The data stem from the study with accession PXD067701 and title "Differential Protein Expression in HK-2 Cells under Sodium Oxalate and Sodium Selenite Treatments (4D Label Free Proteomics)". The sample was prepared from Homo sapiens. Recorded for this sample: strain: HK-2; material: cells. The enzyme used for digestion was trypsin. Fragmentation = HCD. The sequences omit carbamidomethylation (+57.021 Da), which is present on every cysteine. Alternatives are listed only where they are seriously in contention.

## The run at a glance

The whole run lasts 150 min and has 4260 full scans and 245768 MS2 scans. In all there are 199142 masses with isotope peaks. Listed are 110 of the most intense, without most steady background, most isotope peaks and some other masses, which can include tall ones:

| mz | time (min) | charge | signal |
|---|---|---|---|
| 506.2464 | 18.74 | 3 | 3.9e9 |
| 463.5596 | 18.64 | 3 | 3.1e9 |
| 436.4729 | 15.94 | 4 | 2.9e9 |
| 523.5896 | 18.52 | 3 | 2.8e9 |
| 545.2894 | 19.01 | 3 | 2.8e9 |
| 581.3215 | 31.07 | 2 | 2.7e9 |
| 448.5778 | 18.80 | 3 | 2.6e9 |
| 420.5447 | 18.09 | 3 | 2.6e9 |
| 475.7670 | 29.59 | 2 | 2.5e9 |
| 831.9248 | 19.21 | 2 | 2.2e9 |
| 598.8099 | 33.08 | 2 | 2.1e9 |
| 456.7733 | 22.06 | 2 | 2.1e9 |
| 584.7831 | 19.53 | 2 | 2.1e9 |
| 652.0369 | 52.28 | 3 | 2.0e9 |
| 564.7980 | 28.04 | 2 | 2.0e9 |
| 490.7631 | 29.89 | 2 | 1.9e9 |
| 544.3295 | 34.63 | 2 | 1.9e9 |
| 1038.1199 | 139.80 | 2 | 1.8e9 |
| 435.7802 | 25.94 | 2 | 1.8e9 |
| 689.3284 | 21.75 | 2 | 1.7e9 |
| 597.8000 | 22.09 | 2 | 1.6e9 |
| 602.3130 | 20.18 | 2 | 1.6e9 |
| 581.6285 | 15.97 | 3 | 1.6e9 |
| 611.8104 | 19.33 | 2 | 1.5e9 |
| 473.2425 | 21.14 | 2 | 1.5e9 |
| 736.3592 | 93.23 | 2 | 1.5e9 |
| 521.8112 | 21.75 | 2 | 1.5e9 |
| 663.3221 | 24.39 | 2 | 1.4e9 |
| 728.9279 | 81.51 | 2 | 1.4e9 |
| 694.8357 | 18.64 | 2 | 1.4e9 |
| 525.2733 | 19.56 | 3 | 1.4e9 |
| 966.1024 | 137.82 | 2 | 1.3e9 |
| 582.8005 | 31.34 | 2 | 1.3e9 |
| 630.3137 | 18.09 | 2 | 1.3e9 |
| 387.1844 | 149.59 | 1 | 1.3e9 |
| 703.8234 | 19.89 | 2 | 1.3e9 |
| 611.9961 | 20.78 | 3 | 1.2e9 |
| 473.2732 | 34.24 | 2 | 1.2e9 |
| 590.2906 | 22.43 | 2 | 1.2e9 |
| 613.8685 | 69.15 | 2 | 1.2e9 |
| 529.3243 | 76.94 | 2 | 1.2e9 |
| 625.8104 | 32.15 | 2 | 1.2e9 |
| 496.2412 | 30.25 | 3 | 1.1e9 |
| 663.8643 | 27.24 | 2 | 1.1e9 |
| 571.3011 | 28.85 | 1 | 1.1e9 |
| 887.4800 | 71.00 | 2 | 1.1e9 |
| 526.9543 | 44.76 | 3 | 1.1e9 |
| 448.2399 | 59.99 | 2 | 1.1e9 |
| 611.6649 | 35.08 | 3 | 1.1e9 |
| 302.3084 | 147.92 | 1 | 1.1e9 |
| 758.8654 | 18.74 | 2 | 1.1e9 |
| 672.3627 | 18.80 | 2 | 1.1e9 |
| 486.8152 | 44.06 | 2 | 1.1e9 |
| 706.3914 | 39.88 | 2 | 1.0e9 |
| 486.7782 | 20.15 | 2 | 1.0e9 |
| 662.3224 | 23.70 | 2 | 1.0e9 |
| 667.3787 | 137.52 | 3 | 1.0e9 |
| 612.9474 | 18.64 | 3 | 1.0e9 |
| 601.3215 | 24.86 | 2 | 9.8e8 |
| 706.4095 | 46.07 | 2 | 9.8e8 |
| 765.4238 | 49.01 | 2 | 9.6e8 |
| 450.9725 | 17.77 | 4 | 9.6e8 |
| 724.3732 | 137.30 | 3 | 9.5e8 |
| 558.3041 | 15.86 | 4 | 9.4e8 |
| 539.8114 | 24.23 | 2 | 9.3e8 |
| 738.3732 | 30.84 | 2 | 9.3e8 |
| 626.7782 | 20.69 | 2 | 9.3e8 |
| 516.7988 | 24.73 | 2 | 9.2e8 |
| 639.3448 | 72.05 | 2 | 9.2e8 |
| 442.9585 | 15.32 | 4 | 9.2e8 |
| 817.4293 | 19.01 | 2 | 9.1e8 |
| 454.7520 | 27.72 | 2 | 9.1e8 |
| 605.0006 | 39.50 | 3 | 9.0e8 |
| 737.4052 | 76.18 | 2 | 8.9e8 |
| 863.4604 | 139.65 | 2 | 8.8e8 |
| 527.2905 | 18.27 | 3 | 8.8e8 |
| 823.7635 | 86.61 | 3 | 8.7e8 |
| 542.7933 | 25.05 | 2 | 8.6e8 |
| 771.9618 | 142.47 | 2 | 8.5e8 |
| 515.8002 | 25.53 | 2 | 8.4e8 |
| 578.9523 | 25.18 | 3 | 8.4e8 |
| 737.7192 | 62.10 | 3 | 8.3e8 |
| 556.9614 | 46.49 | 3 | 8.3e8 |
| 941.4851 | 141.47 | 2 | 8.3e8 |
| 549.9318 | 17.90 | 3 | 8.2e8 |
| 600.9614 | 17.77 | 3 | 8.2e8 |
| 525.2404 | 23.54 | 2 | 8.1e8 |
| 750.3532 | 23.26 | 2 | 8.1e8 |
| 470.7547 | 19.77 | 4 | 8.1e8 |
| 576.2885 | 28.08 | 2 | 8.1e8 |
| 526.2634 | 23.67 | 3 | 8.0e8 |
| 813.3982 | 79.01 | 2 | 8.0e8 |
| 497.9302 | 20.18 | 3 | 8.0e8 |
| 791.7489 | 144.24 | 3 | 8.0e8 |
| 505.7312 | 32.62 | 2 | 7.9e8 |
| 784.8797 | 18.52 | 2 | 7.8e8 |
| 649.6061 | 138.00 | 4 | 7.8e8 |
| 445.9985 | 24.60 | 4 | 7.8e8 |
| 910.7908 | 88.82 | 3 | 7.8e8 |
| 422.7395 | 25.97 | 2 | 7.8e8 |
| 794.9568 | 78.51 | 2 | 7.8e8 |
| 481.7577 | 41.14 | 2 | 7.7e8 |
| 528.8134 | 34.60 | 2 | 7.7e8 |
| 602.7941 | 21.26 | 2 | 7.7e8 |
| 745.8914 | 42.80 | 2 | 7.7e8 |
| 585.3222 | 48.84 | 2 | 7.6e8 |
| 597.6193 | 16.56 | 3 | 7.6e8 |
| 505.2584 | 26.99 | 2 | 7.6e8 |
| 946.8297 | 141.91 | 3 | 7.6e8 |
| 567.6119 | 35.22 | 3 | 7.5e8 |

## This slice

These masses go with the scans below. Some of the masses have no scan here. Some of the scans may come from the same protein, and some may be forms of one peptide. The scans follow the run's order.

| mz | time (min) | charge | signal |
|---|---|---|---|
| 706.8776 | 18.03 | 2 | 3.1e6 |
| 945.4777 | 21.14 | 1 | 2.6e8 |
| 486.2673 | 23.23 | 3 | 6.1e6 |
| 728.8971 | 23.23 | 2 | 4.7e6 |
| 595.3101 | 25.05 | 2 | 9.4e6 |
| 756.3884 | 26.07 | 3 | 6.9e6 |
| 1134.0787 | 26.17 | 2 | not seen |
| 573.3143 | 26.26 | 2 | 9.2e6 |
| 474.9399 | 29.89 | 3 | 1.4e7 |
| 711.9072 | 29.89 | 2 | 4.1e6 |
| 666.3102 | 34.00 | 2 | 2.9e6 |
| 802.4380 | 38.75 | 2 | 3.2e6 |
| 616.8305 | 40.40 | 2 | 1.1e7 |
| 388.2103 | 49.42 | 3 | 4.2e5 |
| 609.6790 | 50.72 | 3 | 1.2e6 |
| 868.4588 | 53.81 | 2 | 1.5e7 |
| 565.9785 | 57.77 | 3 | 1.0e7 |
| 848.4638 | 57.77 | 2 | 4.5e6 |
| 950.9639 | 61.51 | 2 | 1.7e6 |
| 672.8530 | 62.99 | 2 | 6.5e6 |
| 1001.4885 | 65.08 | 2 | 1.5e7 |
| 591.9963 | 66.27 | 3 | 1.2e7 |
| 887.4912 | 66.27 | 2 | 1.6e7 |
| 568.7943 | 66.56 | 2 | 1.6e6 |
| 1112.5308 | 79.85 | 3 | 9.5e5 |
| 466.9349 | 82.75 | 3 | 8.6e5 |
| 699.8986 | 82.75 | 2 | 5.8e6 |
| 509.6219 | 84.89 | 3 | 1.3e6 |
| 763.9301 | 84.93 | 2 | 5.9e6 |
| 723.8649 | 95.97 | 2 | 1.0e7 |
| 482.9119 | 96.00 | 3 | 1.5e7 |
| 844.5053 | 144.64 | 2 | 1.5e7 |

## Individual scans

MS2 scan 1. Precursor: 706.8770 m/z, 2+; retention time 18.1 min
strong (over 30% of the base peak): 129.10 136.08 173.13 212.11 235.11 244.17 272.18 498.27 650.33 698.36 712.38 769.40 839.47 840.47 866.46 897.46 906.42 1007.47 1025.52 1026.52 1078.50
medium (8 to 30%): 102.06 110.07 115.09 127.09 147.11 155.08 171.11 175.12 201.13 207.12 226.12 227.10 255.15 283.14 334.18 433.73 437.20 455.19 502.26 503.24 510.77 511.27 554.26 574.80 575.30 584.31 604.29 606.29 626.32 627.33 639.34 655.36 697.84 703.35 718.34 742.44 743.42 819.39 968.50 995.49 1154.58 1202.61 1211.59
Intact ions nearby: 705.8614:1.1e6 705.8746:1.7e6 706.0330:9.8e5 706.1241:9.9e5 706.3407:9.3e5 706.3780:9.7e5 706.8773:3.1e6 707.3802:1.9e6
Interpreted peaks:
y1 +K: 147.11
y2 +P: 244.17
y7: 742.44
y11: 1202.61
y12++ +P: 650.33
y1-H2O: 129.10
precursor-NH3++: 698.36
Imm-E: 102.06
Possible sequences:
1. LPEEDSGELAKPK (prob. 0.55)
Protein: Serine-threonine kinase receptor-associated protein (STRAP, Q9Y3F4), if the peptide is right

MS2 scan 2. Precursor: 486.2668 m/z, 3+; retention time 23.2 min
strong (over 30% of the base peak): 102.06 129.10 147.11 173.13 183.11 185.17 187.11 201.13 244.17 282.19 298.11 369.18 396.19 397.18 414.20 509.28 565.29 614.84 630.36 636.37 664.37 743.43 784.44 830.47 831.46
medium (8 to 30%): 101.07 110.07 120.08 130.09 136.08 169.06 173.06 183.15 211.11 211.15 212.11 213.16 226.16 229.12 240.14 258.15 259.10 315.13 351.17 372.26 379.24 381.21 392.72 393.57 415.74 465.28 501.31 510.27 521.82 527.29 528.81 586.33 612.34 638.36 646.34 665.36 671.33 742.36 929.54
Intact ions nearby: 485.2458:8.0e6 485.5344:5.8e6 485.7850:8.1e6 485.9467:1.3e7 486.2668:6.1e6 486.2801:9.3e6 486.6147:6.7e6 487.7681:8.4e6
Interpreted peaks:
y1 +K: 147.11
y9++: 528.81
y10++ +D: 586.33
y11++ +G: 614.84
y12++ +V: 664.37
b2 +EV: 229.12
y1-H2O: 129.10
y1-NH3: 130.09
b2-H2O: 211.11
a1: 102.06
a2: 201.13
a3: 258.15
Possible sequences:
1. EVGDEEALRPLTK (prob. 0.85)
Protein: Nestin (NES, P48681)

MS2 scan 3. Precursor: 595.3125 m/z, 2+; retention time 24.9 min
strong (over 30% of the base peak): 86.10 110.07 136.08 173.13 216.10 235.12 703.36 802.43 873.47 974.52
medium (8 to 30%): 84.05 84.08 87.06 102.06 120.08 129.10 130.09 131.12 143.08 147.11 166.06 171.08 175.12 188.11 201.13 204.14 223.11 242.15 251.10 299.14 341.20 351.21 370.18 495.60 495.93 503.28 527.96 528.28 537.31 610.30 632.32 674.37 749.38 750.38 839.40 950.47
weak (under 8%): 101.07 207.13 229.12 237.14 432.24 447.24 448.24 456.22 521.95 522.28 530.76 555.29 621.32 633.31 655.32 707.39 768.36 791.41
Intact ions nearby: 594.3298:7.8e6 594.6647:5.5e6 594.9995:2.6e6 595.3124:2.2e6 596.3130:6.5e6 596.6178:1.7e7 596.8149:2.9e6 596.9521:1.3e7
Interpreted peaks:
y1 +R: 175.12
y3 +WA: 432.24
y4 +A: 503.28
y5 +E: 632.32
y6 +A: 703.36
y7 +V: 802.43
y8 +A: 873.47
y9 +T: 974.52
b2 +NT: 216.10
b3-H2O: 299.14
b4-H2O: 370.18
a1: 87.06
a2: 188.11
internal-AVA: 242.15
Imm-E-H2O: 84.05
Imm-E: 102.06
Possible sequences:
1. NTTAVAEAWAR (prob. 0.99)
Protein: Tubulin alpha-1C chain (TUBA1C, Q9BQE3)

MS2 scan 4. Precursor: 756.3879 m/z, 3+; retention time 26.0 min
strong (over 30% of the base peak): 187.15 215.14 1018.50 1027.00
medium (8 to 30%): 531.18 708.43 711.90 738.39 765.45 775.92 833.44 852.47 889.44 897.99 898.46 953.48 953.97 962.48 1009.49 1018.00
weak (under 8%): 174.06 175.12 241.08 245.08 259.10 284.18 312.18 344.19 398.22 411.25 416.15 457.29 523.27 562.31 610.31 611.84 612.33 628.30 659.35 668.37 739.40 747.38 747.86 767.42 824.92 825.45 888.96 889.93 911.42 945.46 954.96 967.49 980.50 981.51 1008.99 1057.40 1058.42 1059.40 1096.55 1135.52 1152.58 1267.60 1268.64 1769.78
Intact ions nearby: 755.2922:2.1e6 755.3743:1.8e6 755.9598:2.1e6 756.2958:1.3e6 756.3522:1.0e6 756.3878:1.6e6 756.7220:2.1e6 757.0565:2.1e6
Interpreted peaks:
y2 +HK: 284.18
y3 +N: 398.22
y5 +TE: 628.30
y8 +PLE: 967.49
y9++ +R: 562.31
y10++ +V: 611.84
y11++ +I: 668.37
y12++ +S: 711.90
y13++ +Q: 775.92
y14++ +D: 833.44
y16++ +EE: 962.48
y17++ +E: 1027.00
b2 +TL: 215.14
b3 +E: 344.19
y5-H2O: 610.31
y13-NH3++: 767.42
y14-NH3++: 824.92
y15-H2O++: 888.96
y15-NH3++: 889.44
y16-H2O++: 953.48
y16-NH3++: 953.97
y17-H2O++: 1018.00
y17-NH3++: 1018.50
b13-NH3++: 747.38
a2: 187.15
internal-ED: 245.08
Possible sequences:
1. TLEEEDQSIVRPLETENHK (prob. 0.99)
Protein: Nestin (NES, P48681)

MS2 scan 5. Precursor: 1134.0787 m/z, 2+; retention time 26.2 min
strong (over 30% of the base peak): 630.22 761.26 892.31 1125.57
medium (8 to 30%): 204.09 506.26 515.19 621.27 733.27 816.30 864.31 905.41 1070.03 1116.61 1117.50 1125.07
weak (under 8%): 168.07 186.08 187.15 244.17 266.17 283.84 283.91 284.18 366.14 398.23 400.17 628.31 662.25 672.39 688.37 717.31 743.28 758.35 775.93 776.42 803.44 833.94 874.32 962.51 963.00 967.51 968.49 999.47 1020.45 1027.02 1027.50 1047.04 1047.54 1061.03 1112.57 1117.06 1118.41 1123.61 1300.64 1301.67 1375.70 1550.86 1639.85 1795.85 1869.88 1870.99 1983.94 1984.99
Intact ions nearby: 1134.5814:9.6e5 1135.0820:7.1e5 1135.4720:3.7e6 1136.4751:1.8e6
The same neutral mass as scan 4, at another charge and at about the same time. Recurring here: that scan's y2, y5, y8, y13++ and y17++.
Interpreted peaks:
y2 +HK: 284.18
y5 +TEN: 628.31
y8 +PLE: 967.51
y9 +R: 1123.61
y13: 1550.86
y13++: 775.93
y17++: 1027.02
b11: 1300.64
b14 +PLE: 1639.85
b16 +TE: 1869.88
b17 +N: 1983.94
b18++ +H: 1061.03
a2: 187.15
precursor-H2O++: 1125.07
precursor-NH3++: 1125.57
Possible sequences:
1. TLEEEDQSIVRPLETENHK (prob. 0.90)
Protein: Nestin (NES, P48681)

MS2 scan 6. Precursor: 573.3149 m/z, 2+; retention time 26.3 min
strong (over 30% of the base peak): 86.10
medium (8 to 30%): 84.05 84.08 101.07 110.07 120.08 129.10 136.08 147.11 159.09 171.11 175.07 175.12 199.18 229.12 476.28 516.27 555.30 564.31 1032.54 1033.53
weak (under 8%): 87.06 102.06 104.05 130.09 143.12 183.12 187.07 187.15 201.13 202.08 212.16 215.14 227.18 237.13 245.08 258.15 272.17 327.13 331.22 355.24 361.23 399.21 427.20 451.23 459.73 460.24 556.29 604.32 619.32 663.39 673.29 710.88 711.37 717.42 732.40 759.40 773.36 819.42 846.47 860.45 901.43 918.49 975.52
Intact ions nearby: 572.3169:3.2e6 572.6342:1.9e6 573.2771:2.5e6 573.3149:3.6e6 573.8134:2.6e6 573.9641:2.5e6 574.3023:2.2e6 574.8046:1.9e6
Interpreted peaks:
y1 +K: 147.11
y4 +ESL: 476.28
y6 +IQ: 717.42
y7 +E: 846.47
y8 +E: 975.52
y9 +G: 1032.54
b2 +LG: 171.11
y1-H2O: 129.10
y1-NH3: 130.09
a2: 143.12
precursor-H2O++: 564.31
Imm-E-H2O: 84.05
Imm-K-NH3: 84.08
Imm-L/I: 86.10
Imm-Q: 101.07
Imm-E: 102.06
Possible sequences:
1. LGEEIQESLK (prob. 0.90)
Protein: Nestin (NES, P48681)

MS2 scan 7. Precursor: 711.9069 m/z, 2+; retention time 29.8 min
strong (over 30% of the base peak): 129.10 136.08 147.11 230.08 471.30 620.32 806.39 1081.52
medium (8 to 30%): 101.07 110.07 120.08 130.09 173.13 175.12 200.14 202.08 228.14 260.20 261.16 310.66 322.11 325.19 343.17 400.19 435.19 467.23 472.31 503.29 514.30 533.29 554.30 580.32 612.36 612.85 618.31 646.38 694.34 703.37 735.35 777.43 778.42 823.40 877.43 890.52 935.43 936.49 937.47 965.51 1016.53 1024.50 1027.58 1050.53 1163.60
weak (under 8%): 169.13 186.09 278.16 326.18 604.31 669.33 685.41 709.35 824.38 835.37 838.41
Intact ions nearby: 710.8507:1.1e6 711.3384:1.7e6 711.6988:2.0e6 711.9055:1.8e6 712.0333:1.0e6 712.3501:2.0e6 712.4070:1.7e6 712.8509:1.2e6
Interpreted peaks:
y1 +K: 147.11
y2 +L: 260.20
y7: 777.43
y8 +L: 890.52
y9 +H: 1027.58
y9++: 514.30
y11++ +PV: 612.36
b6: 533.29
b7 +L: 646.38
b11: 1016.53
b12 +F: 1163.60
y1-H2O: 129.10
y1-NH3: 130.09
a2: 101.07
precursor-NH3++: 703.37
internal-GAPV: 325.19
Imm-H: 110.07
Imm-F: 120.08
Possible sequences:
1. AGAPVHLGQGQFLK (prob. 0.90)
Protein: Nestin (NES, P48681)

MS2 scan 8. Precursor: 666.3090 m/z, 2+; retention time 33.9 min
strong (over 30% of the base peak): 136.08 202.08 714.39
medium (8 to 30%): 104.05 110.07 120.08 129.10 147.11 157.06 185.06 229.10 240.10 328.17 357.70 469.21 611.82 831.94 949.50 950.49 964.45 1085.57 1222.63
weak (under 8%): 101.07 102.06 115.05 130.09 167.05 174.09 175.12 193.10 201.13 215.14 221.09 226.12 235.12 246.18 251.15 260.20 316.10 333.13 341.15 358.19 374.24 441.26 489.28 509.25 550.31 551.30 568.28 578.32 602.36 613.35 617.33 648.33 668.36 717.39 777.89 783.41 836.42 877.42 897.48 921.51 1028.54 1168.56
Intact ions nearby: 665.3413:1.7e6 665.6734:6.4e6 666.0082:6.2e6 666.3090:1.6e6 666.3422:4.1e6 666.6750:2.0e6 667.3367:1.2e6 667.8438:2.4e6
Interpreted peaks:
y1 +K: 147.11
y2 +L: 260.20
y6: 602.36
y7 +D: 717.39
y8 +C: 877.42
y9 +S: 964.45
b2 +YG: 221.09
y1-H2O: 129.10
y1-NH3: 130.09
a2: 193.10
Imm-E: 102.06
Imm-F: 120.08
Imm-Y: 136.08
Possible sequences:
1. YGFSCDGEGVLK (prob. 0.98)
Protein: Protein C10 (C12orf57, Q99622)

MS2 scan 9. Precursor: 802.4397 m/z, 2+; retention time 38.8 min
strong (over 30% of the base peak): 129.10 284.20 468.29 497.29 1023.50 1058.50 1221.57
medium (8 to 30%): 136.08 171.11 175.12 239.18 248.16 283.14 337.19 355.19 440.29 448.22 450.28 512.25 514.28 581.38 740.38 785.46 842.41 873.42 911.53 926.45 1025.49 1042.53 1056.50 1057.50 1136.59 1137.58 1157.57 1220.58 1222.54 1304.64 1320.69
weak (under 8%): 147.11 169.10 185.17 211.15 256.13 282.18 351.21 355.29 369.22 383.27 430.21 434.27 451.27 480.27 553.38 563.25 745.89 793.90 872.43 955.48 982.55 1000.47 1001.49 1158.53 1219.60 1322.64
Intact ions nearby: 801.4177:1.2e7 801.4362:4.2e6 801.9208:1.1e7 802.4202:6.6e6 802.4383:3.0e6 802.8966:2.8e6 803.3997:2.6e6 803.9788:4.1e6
Interpreted peaks:
y1 +R: 175.12
y5: 514.28
y9: 926.45
y10 +P: 1023.50
y10++: 512.25
y11 +L: 1136.59
y15++: 745.89
b2 +IP: 211.15
b3 +A: 282.18
b4 +S: 369.22
b5 +V: 468.29
b6 +L: 581.38
b4-H2O: 351.21
b5-H2O: 450.28
a5: 440.29
a6: 553.38
internal-PAS: 256.13
Possible sequences:
1. IPASVLPGPEEPGGQR (prob. 0.99)
Protein: Nestin (NES, P48681)

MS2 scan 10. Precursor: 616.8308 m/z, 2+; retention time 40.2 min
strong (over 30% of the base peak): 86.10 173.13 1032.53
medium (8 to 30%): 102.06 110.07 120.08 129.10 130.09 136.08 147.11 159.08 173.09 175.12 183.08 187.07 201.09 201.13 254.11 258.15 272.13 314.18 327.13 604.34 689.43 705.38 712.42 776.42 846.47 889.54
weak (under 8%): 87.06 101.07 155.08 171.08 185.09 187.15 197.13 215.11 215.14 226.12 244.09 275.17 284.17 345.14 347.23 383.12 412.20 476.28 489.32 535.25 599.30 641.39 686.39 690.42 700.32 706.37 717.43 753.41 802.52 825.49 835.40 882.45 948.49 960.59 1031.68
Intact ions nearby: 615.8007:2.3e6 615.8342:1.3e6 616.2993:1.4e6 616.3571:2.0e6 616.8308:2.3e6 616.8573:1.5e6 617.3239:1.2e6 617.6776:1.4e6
Compared with scan 6, the neutral mass is about 87.03 Da heavier. Shared peaks include scan 6's y1, y4, y6, y7 and y9.
Interpreted peaks:
y1 +K: 147.11
y3 +SL: 347.23
y4 +E: 476.28
y5 +Q: 604.34
y6 +I: 717.43
y7 +E: 846.47
y9 +GE: 1032.53
b2 +SL: 201.13
y1-H2O: 129.10
y1-NH3: 130.09
a2: 173.13
internal-QES-H2O: 327.13
internal-QES: 345.14
Imm-L/I: 86.10
Imm-Q: 101.07
Imm-E: 102.06
Possible sequences:
1. SLGEEIQESLK (prob. 0.99)
Protein: Nestin (NES, P48681)

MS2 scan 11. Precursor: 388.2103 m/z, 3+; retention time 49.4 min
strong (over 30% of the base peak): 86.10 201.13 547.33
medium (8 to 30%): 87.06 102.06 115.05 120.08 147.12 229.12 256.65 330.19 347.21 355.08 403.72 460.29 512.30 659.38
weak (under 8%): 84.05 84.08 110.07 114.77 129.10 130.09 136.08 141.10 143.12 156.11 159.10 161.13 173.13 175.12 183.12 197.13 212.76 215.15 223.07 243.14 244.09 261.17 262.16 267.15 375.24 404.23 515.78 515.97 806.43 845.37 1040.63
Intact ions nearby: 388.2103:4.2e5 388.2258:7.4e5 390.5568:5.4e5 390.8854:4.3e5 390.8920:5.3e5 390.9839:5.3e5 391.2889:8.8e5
Interpreted peaks:
y1 +R: 175.12
y2 +S: 262.16
y3 +L: 375.24
y4 +H: 512.30
y4++: 256.65
y5 +F: 659.38
y5++: 330.19
y6 +F: 806.43
y6++: 403.72
b2 +GG: 115.05
b3 +E: 244.09
y8-H2O++: 515.78
a2: 87.06
Imm-E-H2O: 84.05
Imm-L/I: 86.10
Imm-E: 102.06
Imm-H: 110.07
Imm-F: 120.08
Possible sequences:
1. GGELFFHLSR (prob. 0.99)
Protein: RAC-beta serine/threonine-protein kinase (AKT2, P31751) (or a close relative)

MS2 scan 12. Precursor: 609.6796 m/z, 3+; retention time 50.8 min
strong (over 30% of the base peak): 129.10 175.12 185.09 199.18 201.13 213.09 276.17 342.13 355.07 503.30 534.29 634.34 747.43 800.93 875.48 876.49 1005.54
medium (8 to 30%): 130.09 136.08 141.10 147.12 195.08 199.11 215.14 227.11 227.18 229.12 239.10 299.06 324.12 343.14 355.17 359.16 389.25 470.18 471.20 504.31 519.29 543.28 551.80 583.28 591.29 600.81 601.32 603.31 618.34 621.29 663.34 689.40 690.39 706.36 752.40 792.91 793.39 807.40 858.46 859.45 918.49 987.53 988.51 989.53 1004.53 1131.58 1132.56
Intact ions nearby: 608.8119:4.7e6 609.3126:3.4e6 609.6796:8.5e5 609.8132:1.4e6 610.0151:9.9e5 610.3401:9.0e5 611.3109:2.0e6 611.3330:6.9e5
Interpreted peaks:
y1 +R: 175.12
y2 +T: 276.17
y7: 807.40
y10 +PQV: 1131.58
y13++ +PFK: 752.40
y14++ +P: 800.93
y14+++: 534.29
b2 +LL: 227.18
a2: 199.18
Possible sequences:
1. LLPPFKPQVTSEVDTR (prob. 0.90)
Protein: RAC-beta serine/threonine-protein kinase (AKT2, P31751)
Further peaks fit a co-eluting peptide: DPEQLMNTLR, charge 2, m/z 608.81; its peaks: b2 213.09, y3 389.25, y5 634.34, y6 747.43, y7 875.48, y8 1004.53

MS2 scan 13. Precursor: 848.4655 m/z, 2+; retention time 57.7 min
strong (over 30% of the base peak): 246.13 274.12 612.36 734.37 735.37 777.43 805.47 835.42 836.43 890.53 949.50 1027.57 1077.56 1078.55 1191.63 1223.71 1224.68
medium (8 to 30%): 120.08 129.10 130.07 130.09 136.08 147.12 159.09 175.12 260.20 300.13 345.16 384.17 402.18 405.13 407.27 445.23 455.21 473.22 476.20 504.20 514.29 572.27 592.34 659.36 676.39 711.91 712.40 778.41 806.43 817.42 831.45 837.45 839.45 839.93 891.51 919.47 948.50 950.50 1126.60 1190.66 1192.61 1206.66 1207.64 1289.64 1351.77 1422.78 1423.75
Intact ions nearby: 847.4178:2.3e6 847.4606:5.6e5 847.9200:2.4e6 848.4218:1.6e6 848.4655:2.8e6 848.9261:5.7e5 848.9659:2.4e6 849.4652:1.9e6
Compared with scan 7, the neutral mass is about 273.12 Da heavier. Recurring here: that scan's y1, y2, y7, y8, y9, y9++ and y11++. Shifted by that mass: that scan's b11 to 1289.64 (b13 here).
Interpreted peaks:
y1 +K: 147.12
y2 +L: 260.20
y3 +F: 407.27
y5 +GQ: 592.34
y7 +GQ: 777.43
y8 +L: 890.53
y9 +H: 1027.57
y9++: 514.29
y11 +PV: 1223.71
y11++: 612.36
y13 +GA: 1351.77
y13++: 676.39
y14 +A: 1422.78
y14++: 711.91
b2 +SW: 274.12
b3 +A: 345.16
b4 +G: 402.18
b5 +A: 473.22
b9: 919.47
b13: 1289.64
y1-H2O: 129.10
y1-NH3: 130.09
y11-NH3: 1206.66
b4-H2O: 384.17
b5-H2O: 455.21
a2: 246.13
a5: 445.23
precursor-H2O++: 839.45
precursor-NH3++: 839.93
Imm-F: 120.08
Imm-W: 159.09
Possible sequences:
1. SWAGAPVHLGQGQFLK (prob. 0.99)
Protein: Nestin (NES, P48681)

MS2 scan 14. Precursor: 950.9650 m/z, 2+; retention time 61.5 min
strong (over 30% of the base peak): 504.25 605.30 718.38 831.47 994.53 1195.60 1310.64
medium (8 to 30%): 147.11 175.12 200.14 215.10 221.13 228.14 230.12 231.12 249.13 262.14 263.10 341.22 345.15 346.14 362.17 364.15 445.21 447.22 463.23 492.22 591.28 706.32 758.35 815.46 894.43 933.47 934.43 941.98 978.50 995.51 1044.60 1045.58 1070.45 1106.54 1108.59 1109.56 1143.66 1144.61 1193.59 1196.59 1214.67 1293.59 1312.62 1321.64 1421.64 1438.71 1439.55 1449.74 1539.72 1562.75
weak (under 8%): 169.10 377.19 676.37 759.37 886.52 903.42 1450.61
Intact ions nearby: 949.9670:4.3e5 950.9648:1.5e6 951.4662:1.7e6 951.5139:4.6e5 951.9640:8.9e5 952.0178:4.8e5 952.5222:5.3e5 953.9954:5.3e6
Interpreted peaks:
y1 +K: 147.11
y2 +D: 262.14
y4 +GQ: 447.22
y5 +G: 504.25
y6 +T: 605.30
y7 +L: 718.38
y8 +L: 831.47
y9 +Y: 994.53
y10 +N: 1108.59
y11 +S: 1195.60
y12 +D: 1310.64
y13 +Q: 1438.71
y14 +T: 1539.72
b2 +VD: 215.10
b3 +F: 362.17
b4 +T: 463.23
b5 +Q: 591.28
b6 +D: 706.32
b9 +SNY: 1070.45
y12-NH3: 1293.59
y13-NH3: 1421.64
b4-H2O: 445.21
internal-FT-CO: 221.13
internal-TQ: 230.12
internal-FT-H2O: 231.12
internal-FT: 249.13
internal-DFT-H2O: 346.14
internal-DFT: 364.15
internal-DFTQ: 492.22
Possible sequences:
1. VDFTQDSNYLLTGGQDK (prob. 0.99)
Protein: Serine-threonine kinase receptor-associated protein (STRAP, Q9Y3F4)

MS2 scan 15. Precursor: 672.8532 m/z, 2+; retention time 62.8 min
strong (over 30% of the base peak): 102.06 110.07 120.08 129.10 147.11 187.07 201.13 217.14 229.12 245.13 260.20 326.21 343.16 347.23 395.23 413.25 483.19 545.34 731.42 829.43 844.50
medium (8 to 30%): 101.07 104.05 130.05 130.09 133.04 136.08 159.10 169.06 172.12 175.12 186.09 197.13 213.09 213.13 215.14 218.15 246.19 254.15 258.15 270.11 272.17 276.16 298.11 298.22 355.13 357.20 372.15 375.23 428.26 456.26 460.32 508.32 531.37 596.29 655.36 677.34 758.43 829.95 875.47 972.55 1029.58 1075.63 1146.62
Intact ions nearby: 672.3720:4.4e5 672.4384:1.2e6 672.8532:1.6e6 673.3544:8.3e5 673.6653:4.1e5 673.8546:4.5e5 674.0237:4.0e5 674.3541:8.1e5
Interpreted peaks:
y1 +K: 147.11
y2 +E: 276.16
y3 +V: 375.23
y5 +GL: 545.34
y6 +W: 731.42
y7 +I: 844.50
y8 +Q: 972.55
y9 +G: 1029.58
b2 +EG: 187.07
y1-H2O: 129.10
y1-NH3: 130.09
y2-H2O: 258.15
y6-H2O++: 357.20
b2-H2O: 169.06
b3-H2O: 298.11
b4-H2O: 355.13
b5-H2O: 483.19
a1: 102.06
internal-GEGQ: 372.15
Imm-Q: 101.07
Imm-W: 159.10
Possible sequences:
1. EGEGQIWGLVEK (prob. 0.99)
Protein: Nestin (NES, P48681)

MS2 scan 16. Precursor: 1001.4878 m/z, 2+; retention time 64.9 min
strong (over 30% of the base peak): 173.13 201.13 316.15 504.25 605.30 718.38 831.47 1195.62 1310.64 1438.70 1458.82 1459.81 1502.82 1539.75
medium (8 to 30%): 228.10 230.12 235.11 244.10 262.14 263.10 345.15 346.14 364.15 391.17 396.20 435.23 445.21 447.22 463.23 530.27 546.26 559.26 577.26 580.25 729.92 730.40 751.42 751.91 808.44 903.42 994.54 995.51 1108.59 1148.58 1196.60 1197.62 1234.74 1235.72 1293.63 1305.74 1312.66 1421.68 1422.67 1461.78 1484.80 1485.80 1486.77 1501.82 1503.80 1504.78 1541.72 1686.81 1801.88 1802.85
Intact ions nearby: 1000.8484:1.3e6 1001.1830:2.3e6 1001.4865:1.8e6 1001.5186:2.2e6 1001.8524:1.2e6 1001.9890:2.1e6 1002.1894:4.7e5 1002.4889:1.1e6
Against scan 14, the neutral mass is about 101.05 Da heavier. The peaks in common include scan 14's y7, y8, y9, y10, y11, y12, y13 and y14. Shifted by that mass: that scan's b2 to 316.15 (b3 here), b3 to 463.23 (b4 here).
Interpreted peaks:
y2 +DK: 262.14
y5 +GGQ: 504.25
y6 +T: 605.30
y7 +L: 718.38
y8 +L: 831.47
y9 +Y: 994.54
y10 +N: 1108.59
y11 +S: 1195.62
y12 +D: 1310.64
y13 +Q: 1438.70
y14 +T: 1539.75
y15 +F: 1686.81
b2 +TV: 201.13
b3 +D: 316.15
b4 +F: 463.23
y13-NH3: 1421.68
b4-H2O: 445.21
b5-H2O: 546.26
a2: 173.13
internal-TQ: 230.12
internal-QD: 244.10
internal-DFT: 364.15
Possible sequences:
1. TVDFTQDSNYLLTGGQDK (prob. 0.99)
Protein: Serine-threonine kinase receptor-associated protein (STRAP, Q9Y3F4)

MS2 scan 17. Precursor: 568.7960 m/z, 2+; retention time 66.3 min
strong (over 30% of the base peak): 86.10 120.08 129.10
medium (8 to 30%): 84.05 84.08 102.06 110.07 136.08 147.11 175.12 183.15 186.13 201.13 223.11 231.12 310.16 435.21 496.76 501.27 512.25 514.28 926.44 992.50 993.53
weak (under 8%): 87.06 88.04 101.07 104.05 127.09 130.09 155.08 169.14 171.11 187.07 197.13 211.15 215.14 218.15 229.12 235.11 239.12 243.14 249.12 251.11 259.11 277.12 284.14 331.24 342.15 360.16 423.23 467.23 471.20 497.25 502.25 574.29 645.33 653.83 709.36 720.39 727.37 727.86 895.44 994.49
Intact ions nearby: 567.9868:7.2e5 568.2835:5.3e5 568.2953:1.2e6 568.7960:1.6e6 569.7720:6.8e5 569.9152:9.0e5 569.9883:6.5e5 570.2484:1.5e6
Against scan 9, this peptide measures about 467.29 Da lighter. Recurring here: that scan's b2, y1, y5, y9 and y10++.
Interpreted peaks:
y1 +R: 175.12
y5: 514.28
y8++ +PEE: 435.21
y9 +G: 926.44
y10++ +P: 512.25
b2 +LP: 211.15
y5-NH3: 497.25
y5-NH3++: 249.12
a2: 183.15
Imm-E-H2O: 84.05
Imm-L/I: 86.10
Imm-Q: 101.07
Imm-E: 102.06
Possible sequences:
1. LPGPEEPGGQR (prob. 0.99)
Protein: Nestin (NES, P48681)

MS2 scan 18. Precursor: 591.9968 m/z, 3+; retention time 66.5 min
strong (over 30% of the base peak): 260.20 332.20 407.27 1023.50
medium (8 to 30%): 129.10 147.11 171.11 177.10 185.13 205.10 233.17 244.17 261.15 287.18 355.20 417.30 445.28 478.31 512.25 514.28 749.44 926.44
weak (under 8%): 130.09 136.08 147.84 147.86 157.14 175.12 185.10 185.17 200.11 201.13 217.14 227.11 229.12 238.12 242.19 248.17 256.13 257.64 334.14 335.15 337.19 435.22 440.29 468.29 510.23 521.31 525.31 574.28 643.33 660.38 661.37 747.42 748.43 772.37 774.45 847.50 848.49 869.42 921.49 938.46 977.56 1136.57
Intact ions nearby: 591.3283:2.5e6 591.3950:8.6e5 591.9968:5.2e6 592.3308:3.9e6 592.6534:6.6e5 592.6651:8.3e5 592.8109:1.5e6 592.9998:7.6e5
Against scan 9, this peptide measures about 170.10 Da heavier. Recurring here: scan 9's y1, y5, y9, y10, y10++ and y11.
Interpreted peaks:
y1 +R: 175.12
y5: 514.28
y5++: 257.64
y6 +E: 643.33
y7 +E: 772.37
y8 +P: 869.42
y8++: 435.22
y9 +G: 926.44
y10 +P: 1023.50
y10++: 512.25
y11 +L: 1136.57
b2 +VA: 171.11
b6-H2O: 521.31
Possible sequences:
1. VAIPASVLPGPEEPGGQR (prob. 0.99)
Protein: Nestin (NES, P48681)

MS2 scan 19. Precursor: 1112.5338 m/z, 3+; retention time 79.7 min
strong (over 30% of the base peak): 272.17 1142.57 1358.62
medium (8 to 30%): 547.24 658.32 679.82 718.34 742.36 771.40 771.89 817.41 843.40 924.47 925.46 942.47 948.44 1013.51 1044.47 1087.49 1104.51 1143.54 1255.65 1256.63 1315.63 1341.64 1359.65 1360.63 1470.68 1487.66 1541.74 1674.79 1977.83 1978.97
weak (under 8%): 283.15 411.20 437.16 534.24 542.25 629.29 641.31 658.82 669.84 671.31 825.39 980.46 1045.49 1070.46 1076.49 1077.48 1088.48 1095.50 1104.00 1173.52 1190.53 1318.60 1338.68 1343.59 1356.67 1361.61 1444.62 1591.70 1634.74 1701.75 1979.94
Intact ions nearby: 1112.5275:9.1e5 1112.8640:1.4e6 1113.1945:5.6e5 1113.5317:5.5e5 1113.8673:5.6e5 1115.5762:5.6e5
Interpreted peaks:
y2 +PR: 272.17
y4 +CD: 547.24
y5 +K[Carbamyl]: 718.34
y6 +V: 817.41
y7 +M: 948.44
y8 +Q: 1076.49
y9 +N: 1190.53
y11 +PA: 1358.62
y11++: 679.82
y12 +E: 1487.66
y13 +F: 1634.74
b6: 742.36
b7 +T: 843.40
b8 +V: 942.47
b9 +A: 1013.51
b10 +E: 1142.57
b11 +I: 1255.65
b12 +T: 1356.67
b14 +NA: 1541.74
b14++: 771.40
y9-NH3: 1173.52
y11-NH3: 1341.64
y11-NH3++: 671.31
y12-NH3: 1470.68
y18-H2O++: 1088.48
b7-H2O: 825.39
b8-H2O: 924.47
b8-NH3: 925.46
b12-H2O: 1338.68
b12-H2O++: 669.84
b17-H2O++: 980.46
internal-PANQ: 411.20
internal-PANQMV: 641.31
Possible sequences:
1. AYHEQLTVAEITNACFEPANQMVK[Carbamyl]CDPR (prob. 0.90)
Protein: Tubulin alpha-1C chain (TUBA1C, Q9BQE3)

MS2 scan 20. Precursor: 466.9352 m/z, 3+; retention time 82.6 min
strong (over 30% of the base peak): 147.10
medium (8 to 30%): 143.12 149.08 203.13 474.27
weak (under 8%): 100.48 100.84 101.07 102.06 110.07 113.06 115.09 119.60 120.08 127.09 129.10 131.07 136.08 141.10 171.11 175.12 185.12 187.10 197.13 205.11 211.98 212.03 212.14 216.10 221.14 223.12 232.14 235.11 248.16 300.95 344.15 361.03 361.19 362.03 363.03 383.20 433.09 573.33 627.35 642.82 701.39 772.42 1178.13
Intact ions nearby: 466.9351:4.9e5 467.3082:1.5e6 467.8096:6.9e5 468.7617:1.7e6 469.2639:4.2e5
Interpreted peaks:
y1 +R: 175.12
y2 +G: 232.14
y3 +E: 361.19
y4 +L: 474.27
y5 +V: 573.33
y6 +Q: 701.39
y7 +A: 772.42
b2 +GL: 171.11
b6: 627.35
y3-NH3: 344.15
a2: 143.12
Imm-Q: 101.07
Imm-E: 102.06
Possible sequences:
1. GLQSQIAQVLEGR (prob. 0.99)
Protein: Nestin (NES, P48681)

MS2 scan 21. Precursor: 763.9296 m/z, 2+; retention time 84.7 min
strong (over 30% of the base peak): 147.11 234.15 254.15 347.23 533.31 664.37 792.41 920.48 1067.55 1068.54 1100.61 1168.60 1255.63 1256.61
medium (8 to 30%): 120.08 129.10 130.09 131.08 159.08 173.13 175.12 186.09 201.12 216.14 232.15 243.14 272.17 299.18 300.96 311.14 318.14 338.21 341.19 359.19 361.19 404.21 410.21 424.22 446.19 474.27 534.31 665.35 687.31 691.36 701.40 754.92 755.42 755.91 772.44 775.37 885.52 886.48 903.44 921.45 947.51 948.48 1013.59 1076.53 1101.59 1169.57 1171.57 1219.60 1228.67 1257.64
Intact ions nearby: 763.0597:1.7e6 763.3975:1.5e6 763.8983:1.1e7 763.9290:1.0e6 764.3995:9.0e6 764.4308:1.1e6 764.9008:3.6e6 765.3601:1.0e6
Relative to scan 20, this peptide measures about 128.06 Da heavier. Recurring here: scan 20's y1, y2, y3, y4 and y6. Shifted by that mass: that scan's b2 to 299.18 (b3 here), b6 to 755.42 (b7 here).
Interpreted peaks:
y1 +R: 175.12
y2 +G: 232.15
y3 +E: 361.19
y4 +L: 474.27
y6 +QV: 701.40
y7 +A: 772.44
y8 +I: 885.52
y9 +Q: 1013.59
y10 +S: 1100.61
y11 +Q: 1228.67
b2 +QG: 186.09
b3 +L: 299.18
b7: 755.42
y13-NH3++: 691.36
b4-NH3: 410.21
precursor-H2O++: 754.92
Possible sequences:
1. QGLQSQIAQVLEGR (prob. 0.99)
Protein: Nestin (NES, P48681)

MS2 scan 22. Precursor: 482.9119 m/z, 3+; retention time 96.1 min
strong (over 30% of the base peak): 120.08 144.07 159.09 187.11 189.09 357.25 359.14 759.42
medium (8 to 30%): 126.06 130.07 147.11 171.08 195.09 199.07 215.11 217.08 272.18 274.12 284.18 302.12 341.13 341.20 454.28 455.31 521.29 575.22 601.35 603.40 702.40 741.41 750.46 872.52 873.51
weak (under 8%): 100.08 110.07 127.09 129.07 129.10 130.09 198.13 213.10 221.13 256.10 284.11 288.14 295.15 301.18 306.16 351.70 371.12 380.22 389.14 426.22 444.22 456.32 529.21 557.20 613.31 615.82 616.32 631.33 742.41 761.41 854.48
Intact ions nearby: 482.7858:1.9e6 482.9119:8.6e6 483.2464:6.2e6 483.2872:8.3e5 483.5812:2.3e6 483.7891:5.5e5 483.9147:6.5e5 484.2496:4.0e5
Interpreted peaks:
y1 +K: 147.11
y2 +H: 284.18
y4 +LG: 454.28
y5 +F: 601.35
y5++: 301.18
y6 +T: 702.40
y6++: 351.70
y7 +G: 759.42
y7++: 380.22
y8 +I: 872.52
y11++ +GDW: 615.82
b2 +DT: 217.08
b4 +GD: 389.14
b5 +W: 575.22
y1-H2O: 129.10
y1-NH3: 130.09
y7-H2O: 741.41
y7-NH3: 742.41
y8-H2O: 854.48
y9-NH3++: 521.29
b2-H2O: 199.07
b3-H2O: 256.10
b4-H2O: 371.12
b5-H2O: 557.20
a2: 189.09
internal-GH: 195.09
internal-DW: 302.12
internal-GDW: 359.14
Imm-H: 110.07
Imm-F: 120.08
Imm-W: 159.09
y11++ isotope: 616.32
Possible sequences:
1. DTGDWIGTFLGHK (prob. 0.99)
Protein: Serine-threonine kinase receptor-associated protein (STRAP, Q9Y3F4)

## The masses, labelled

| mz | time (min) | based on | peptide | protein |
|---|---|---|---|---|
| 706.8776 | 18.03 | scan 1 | LPEEDSGELAKPK (uncertain) | STRAP, if the peptide is right |
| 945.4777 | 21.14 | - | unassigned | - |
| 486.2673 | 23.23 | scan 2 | EVGDEEALRPLTK | NES |
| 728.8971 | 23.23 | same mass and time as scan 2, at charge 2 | EVGDEEALRPLTK | NES |
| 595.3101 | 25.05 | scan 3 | NTTAVAEAWAR | TUBA1C |
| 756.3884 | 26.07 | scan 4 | TLEEEDQSIVRPLETENHK | NES |
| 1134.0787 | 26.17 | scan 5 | TLEEEDQSIVRPLETENHK | NES |
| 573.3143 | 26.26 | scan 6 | LGEEIQESLK | NES |
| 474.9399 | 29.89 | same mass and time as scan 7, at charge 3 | AGAPVHLGQGQFLK | NES |
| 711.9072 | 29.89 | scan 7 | AGAPVHLGQGQFLK | NES |
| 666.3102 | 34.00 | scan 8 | YGFSCDGEGVLK | C12orf57 |
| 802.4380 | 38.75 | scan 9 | IPASVLPGPEEPGGQR | NES |
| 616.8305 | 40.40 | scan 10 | SLGEEIQESLK | NES |
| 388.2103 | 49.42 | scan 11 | GGELFFHLSR | AKT2 (or a close relative) |
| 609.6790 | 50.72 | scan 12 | LLPPFKPQVTSEVDTR | AKT2 |
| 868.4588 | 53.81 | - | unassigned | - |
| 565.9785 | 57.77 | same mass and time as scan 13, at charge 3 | SWAGAPVHLGQGQFLK | NES |
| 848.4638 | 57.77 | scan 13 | SWAGAPVHLGQGQFLK | NES |
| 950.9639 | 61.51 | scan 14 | VDFTQDSNYLLTGGQDK | STRAP |
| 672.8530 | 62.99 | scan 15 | EGEGQIWGLVEK | NES |
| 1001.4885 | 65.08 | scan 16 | TVDFTQDSNYLLTGGQDK | STRAP |
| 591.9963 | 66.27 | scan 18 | VAIPASVLPGPEEPGGQR | NES |
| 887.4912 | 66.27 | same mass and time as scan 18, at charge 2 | VAIPASVLPGPEEPGGQR | NES |
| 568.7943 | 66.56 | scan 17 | LPGPEEPGGQR | NES |
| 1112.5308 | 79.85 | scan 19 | AYHEQLTVAEITNACFEPANQMVK[Carbamyl]CDPR | TUBA1C |
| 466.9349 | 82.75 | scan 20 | GLQSQIAQVLEGR | NES |
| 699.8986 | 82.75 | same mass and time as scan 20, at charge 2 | GLQSQIAQVLEGR | NES |
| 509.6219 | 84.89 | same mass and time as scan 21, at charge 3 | QGLQSQIAQVLEGR | NES |
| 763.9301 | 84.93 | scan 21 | QGLQSQIAQVLEGR | NES |
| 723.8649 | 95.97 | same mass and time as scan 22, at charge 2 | DTGDWIGTFLGHK | STRAP |
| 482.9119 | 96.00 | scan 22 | DTGDWIGTFLGHK | STRAP |
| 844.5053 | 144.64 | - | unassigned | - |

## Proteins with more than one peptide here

- Scans 2, 4, 5, 6, 7, 9, 10, 13, 15, 17, 18, 20 and 21: 12 peptides of Nestin (NES, P48681). These scans cover residues 272-285, 434-451, 496-507, 548-558, 682-694, 724-742 and 1590-1605 of its 1621 residues.
- Scans 3 and 19: 2 peptides of Tubulin alpha-1C chain (TUBA1C, Q9BQE3). These scans cover residues 281-308 and 380-390 of its 449 residues.
- Scans 11 and 12: 2 peptides of RAC-beta serine/threonine-protein kinase (AKT2, P31751). These scans cover residues 234-243 and 422-437 of its 481 residues. 1 of the peptides could also come from a close relative.
- Scans 14, 16 and 22: 3 peptides of Serine-threonine kinase receptor-associated protein (STRAP, Q9Y3F4). These scans cover residues 47-59 and 105-122 of its 350 residues. Scan 1 may belong here too.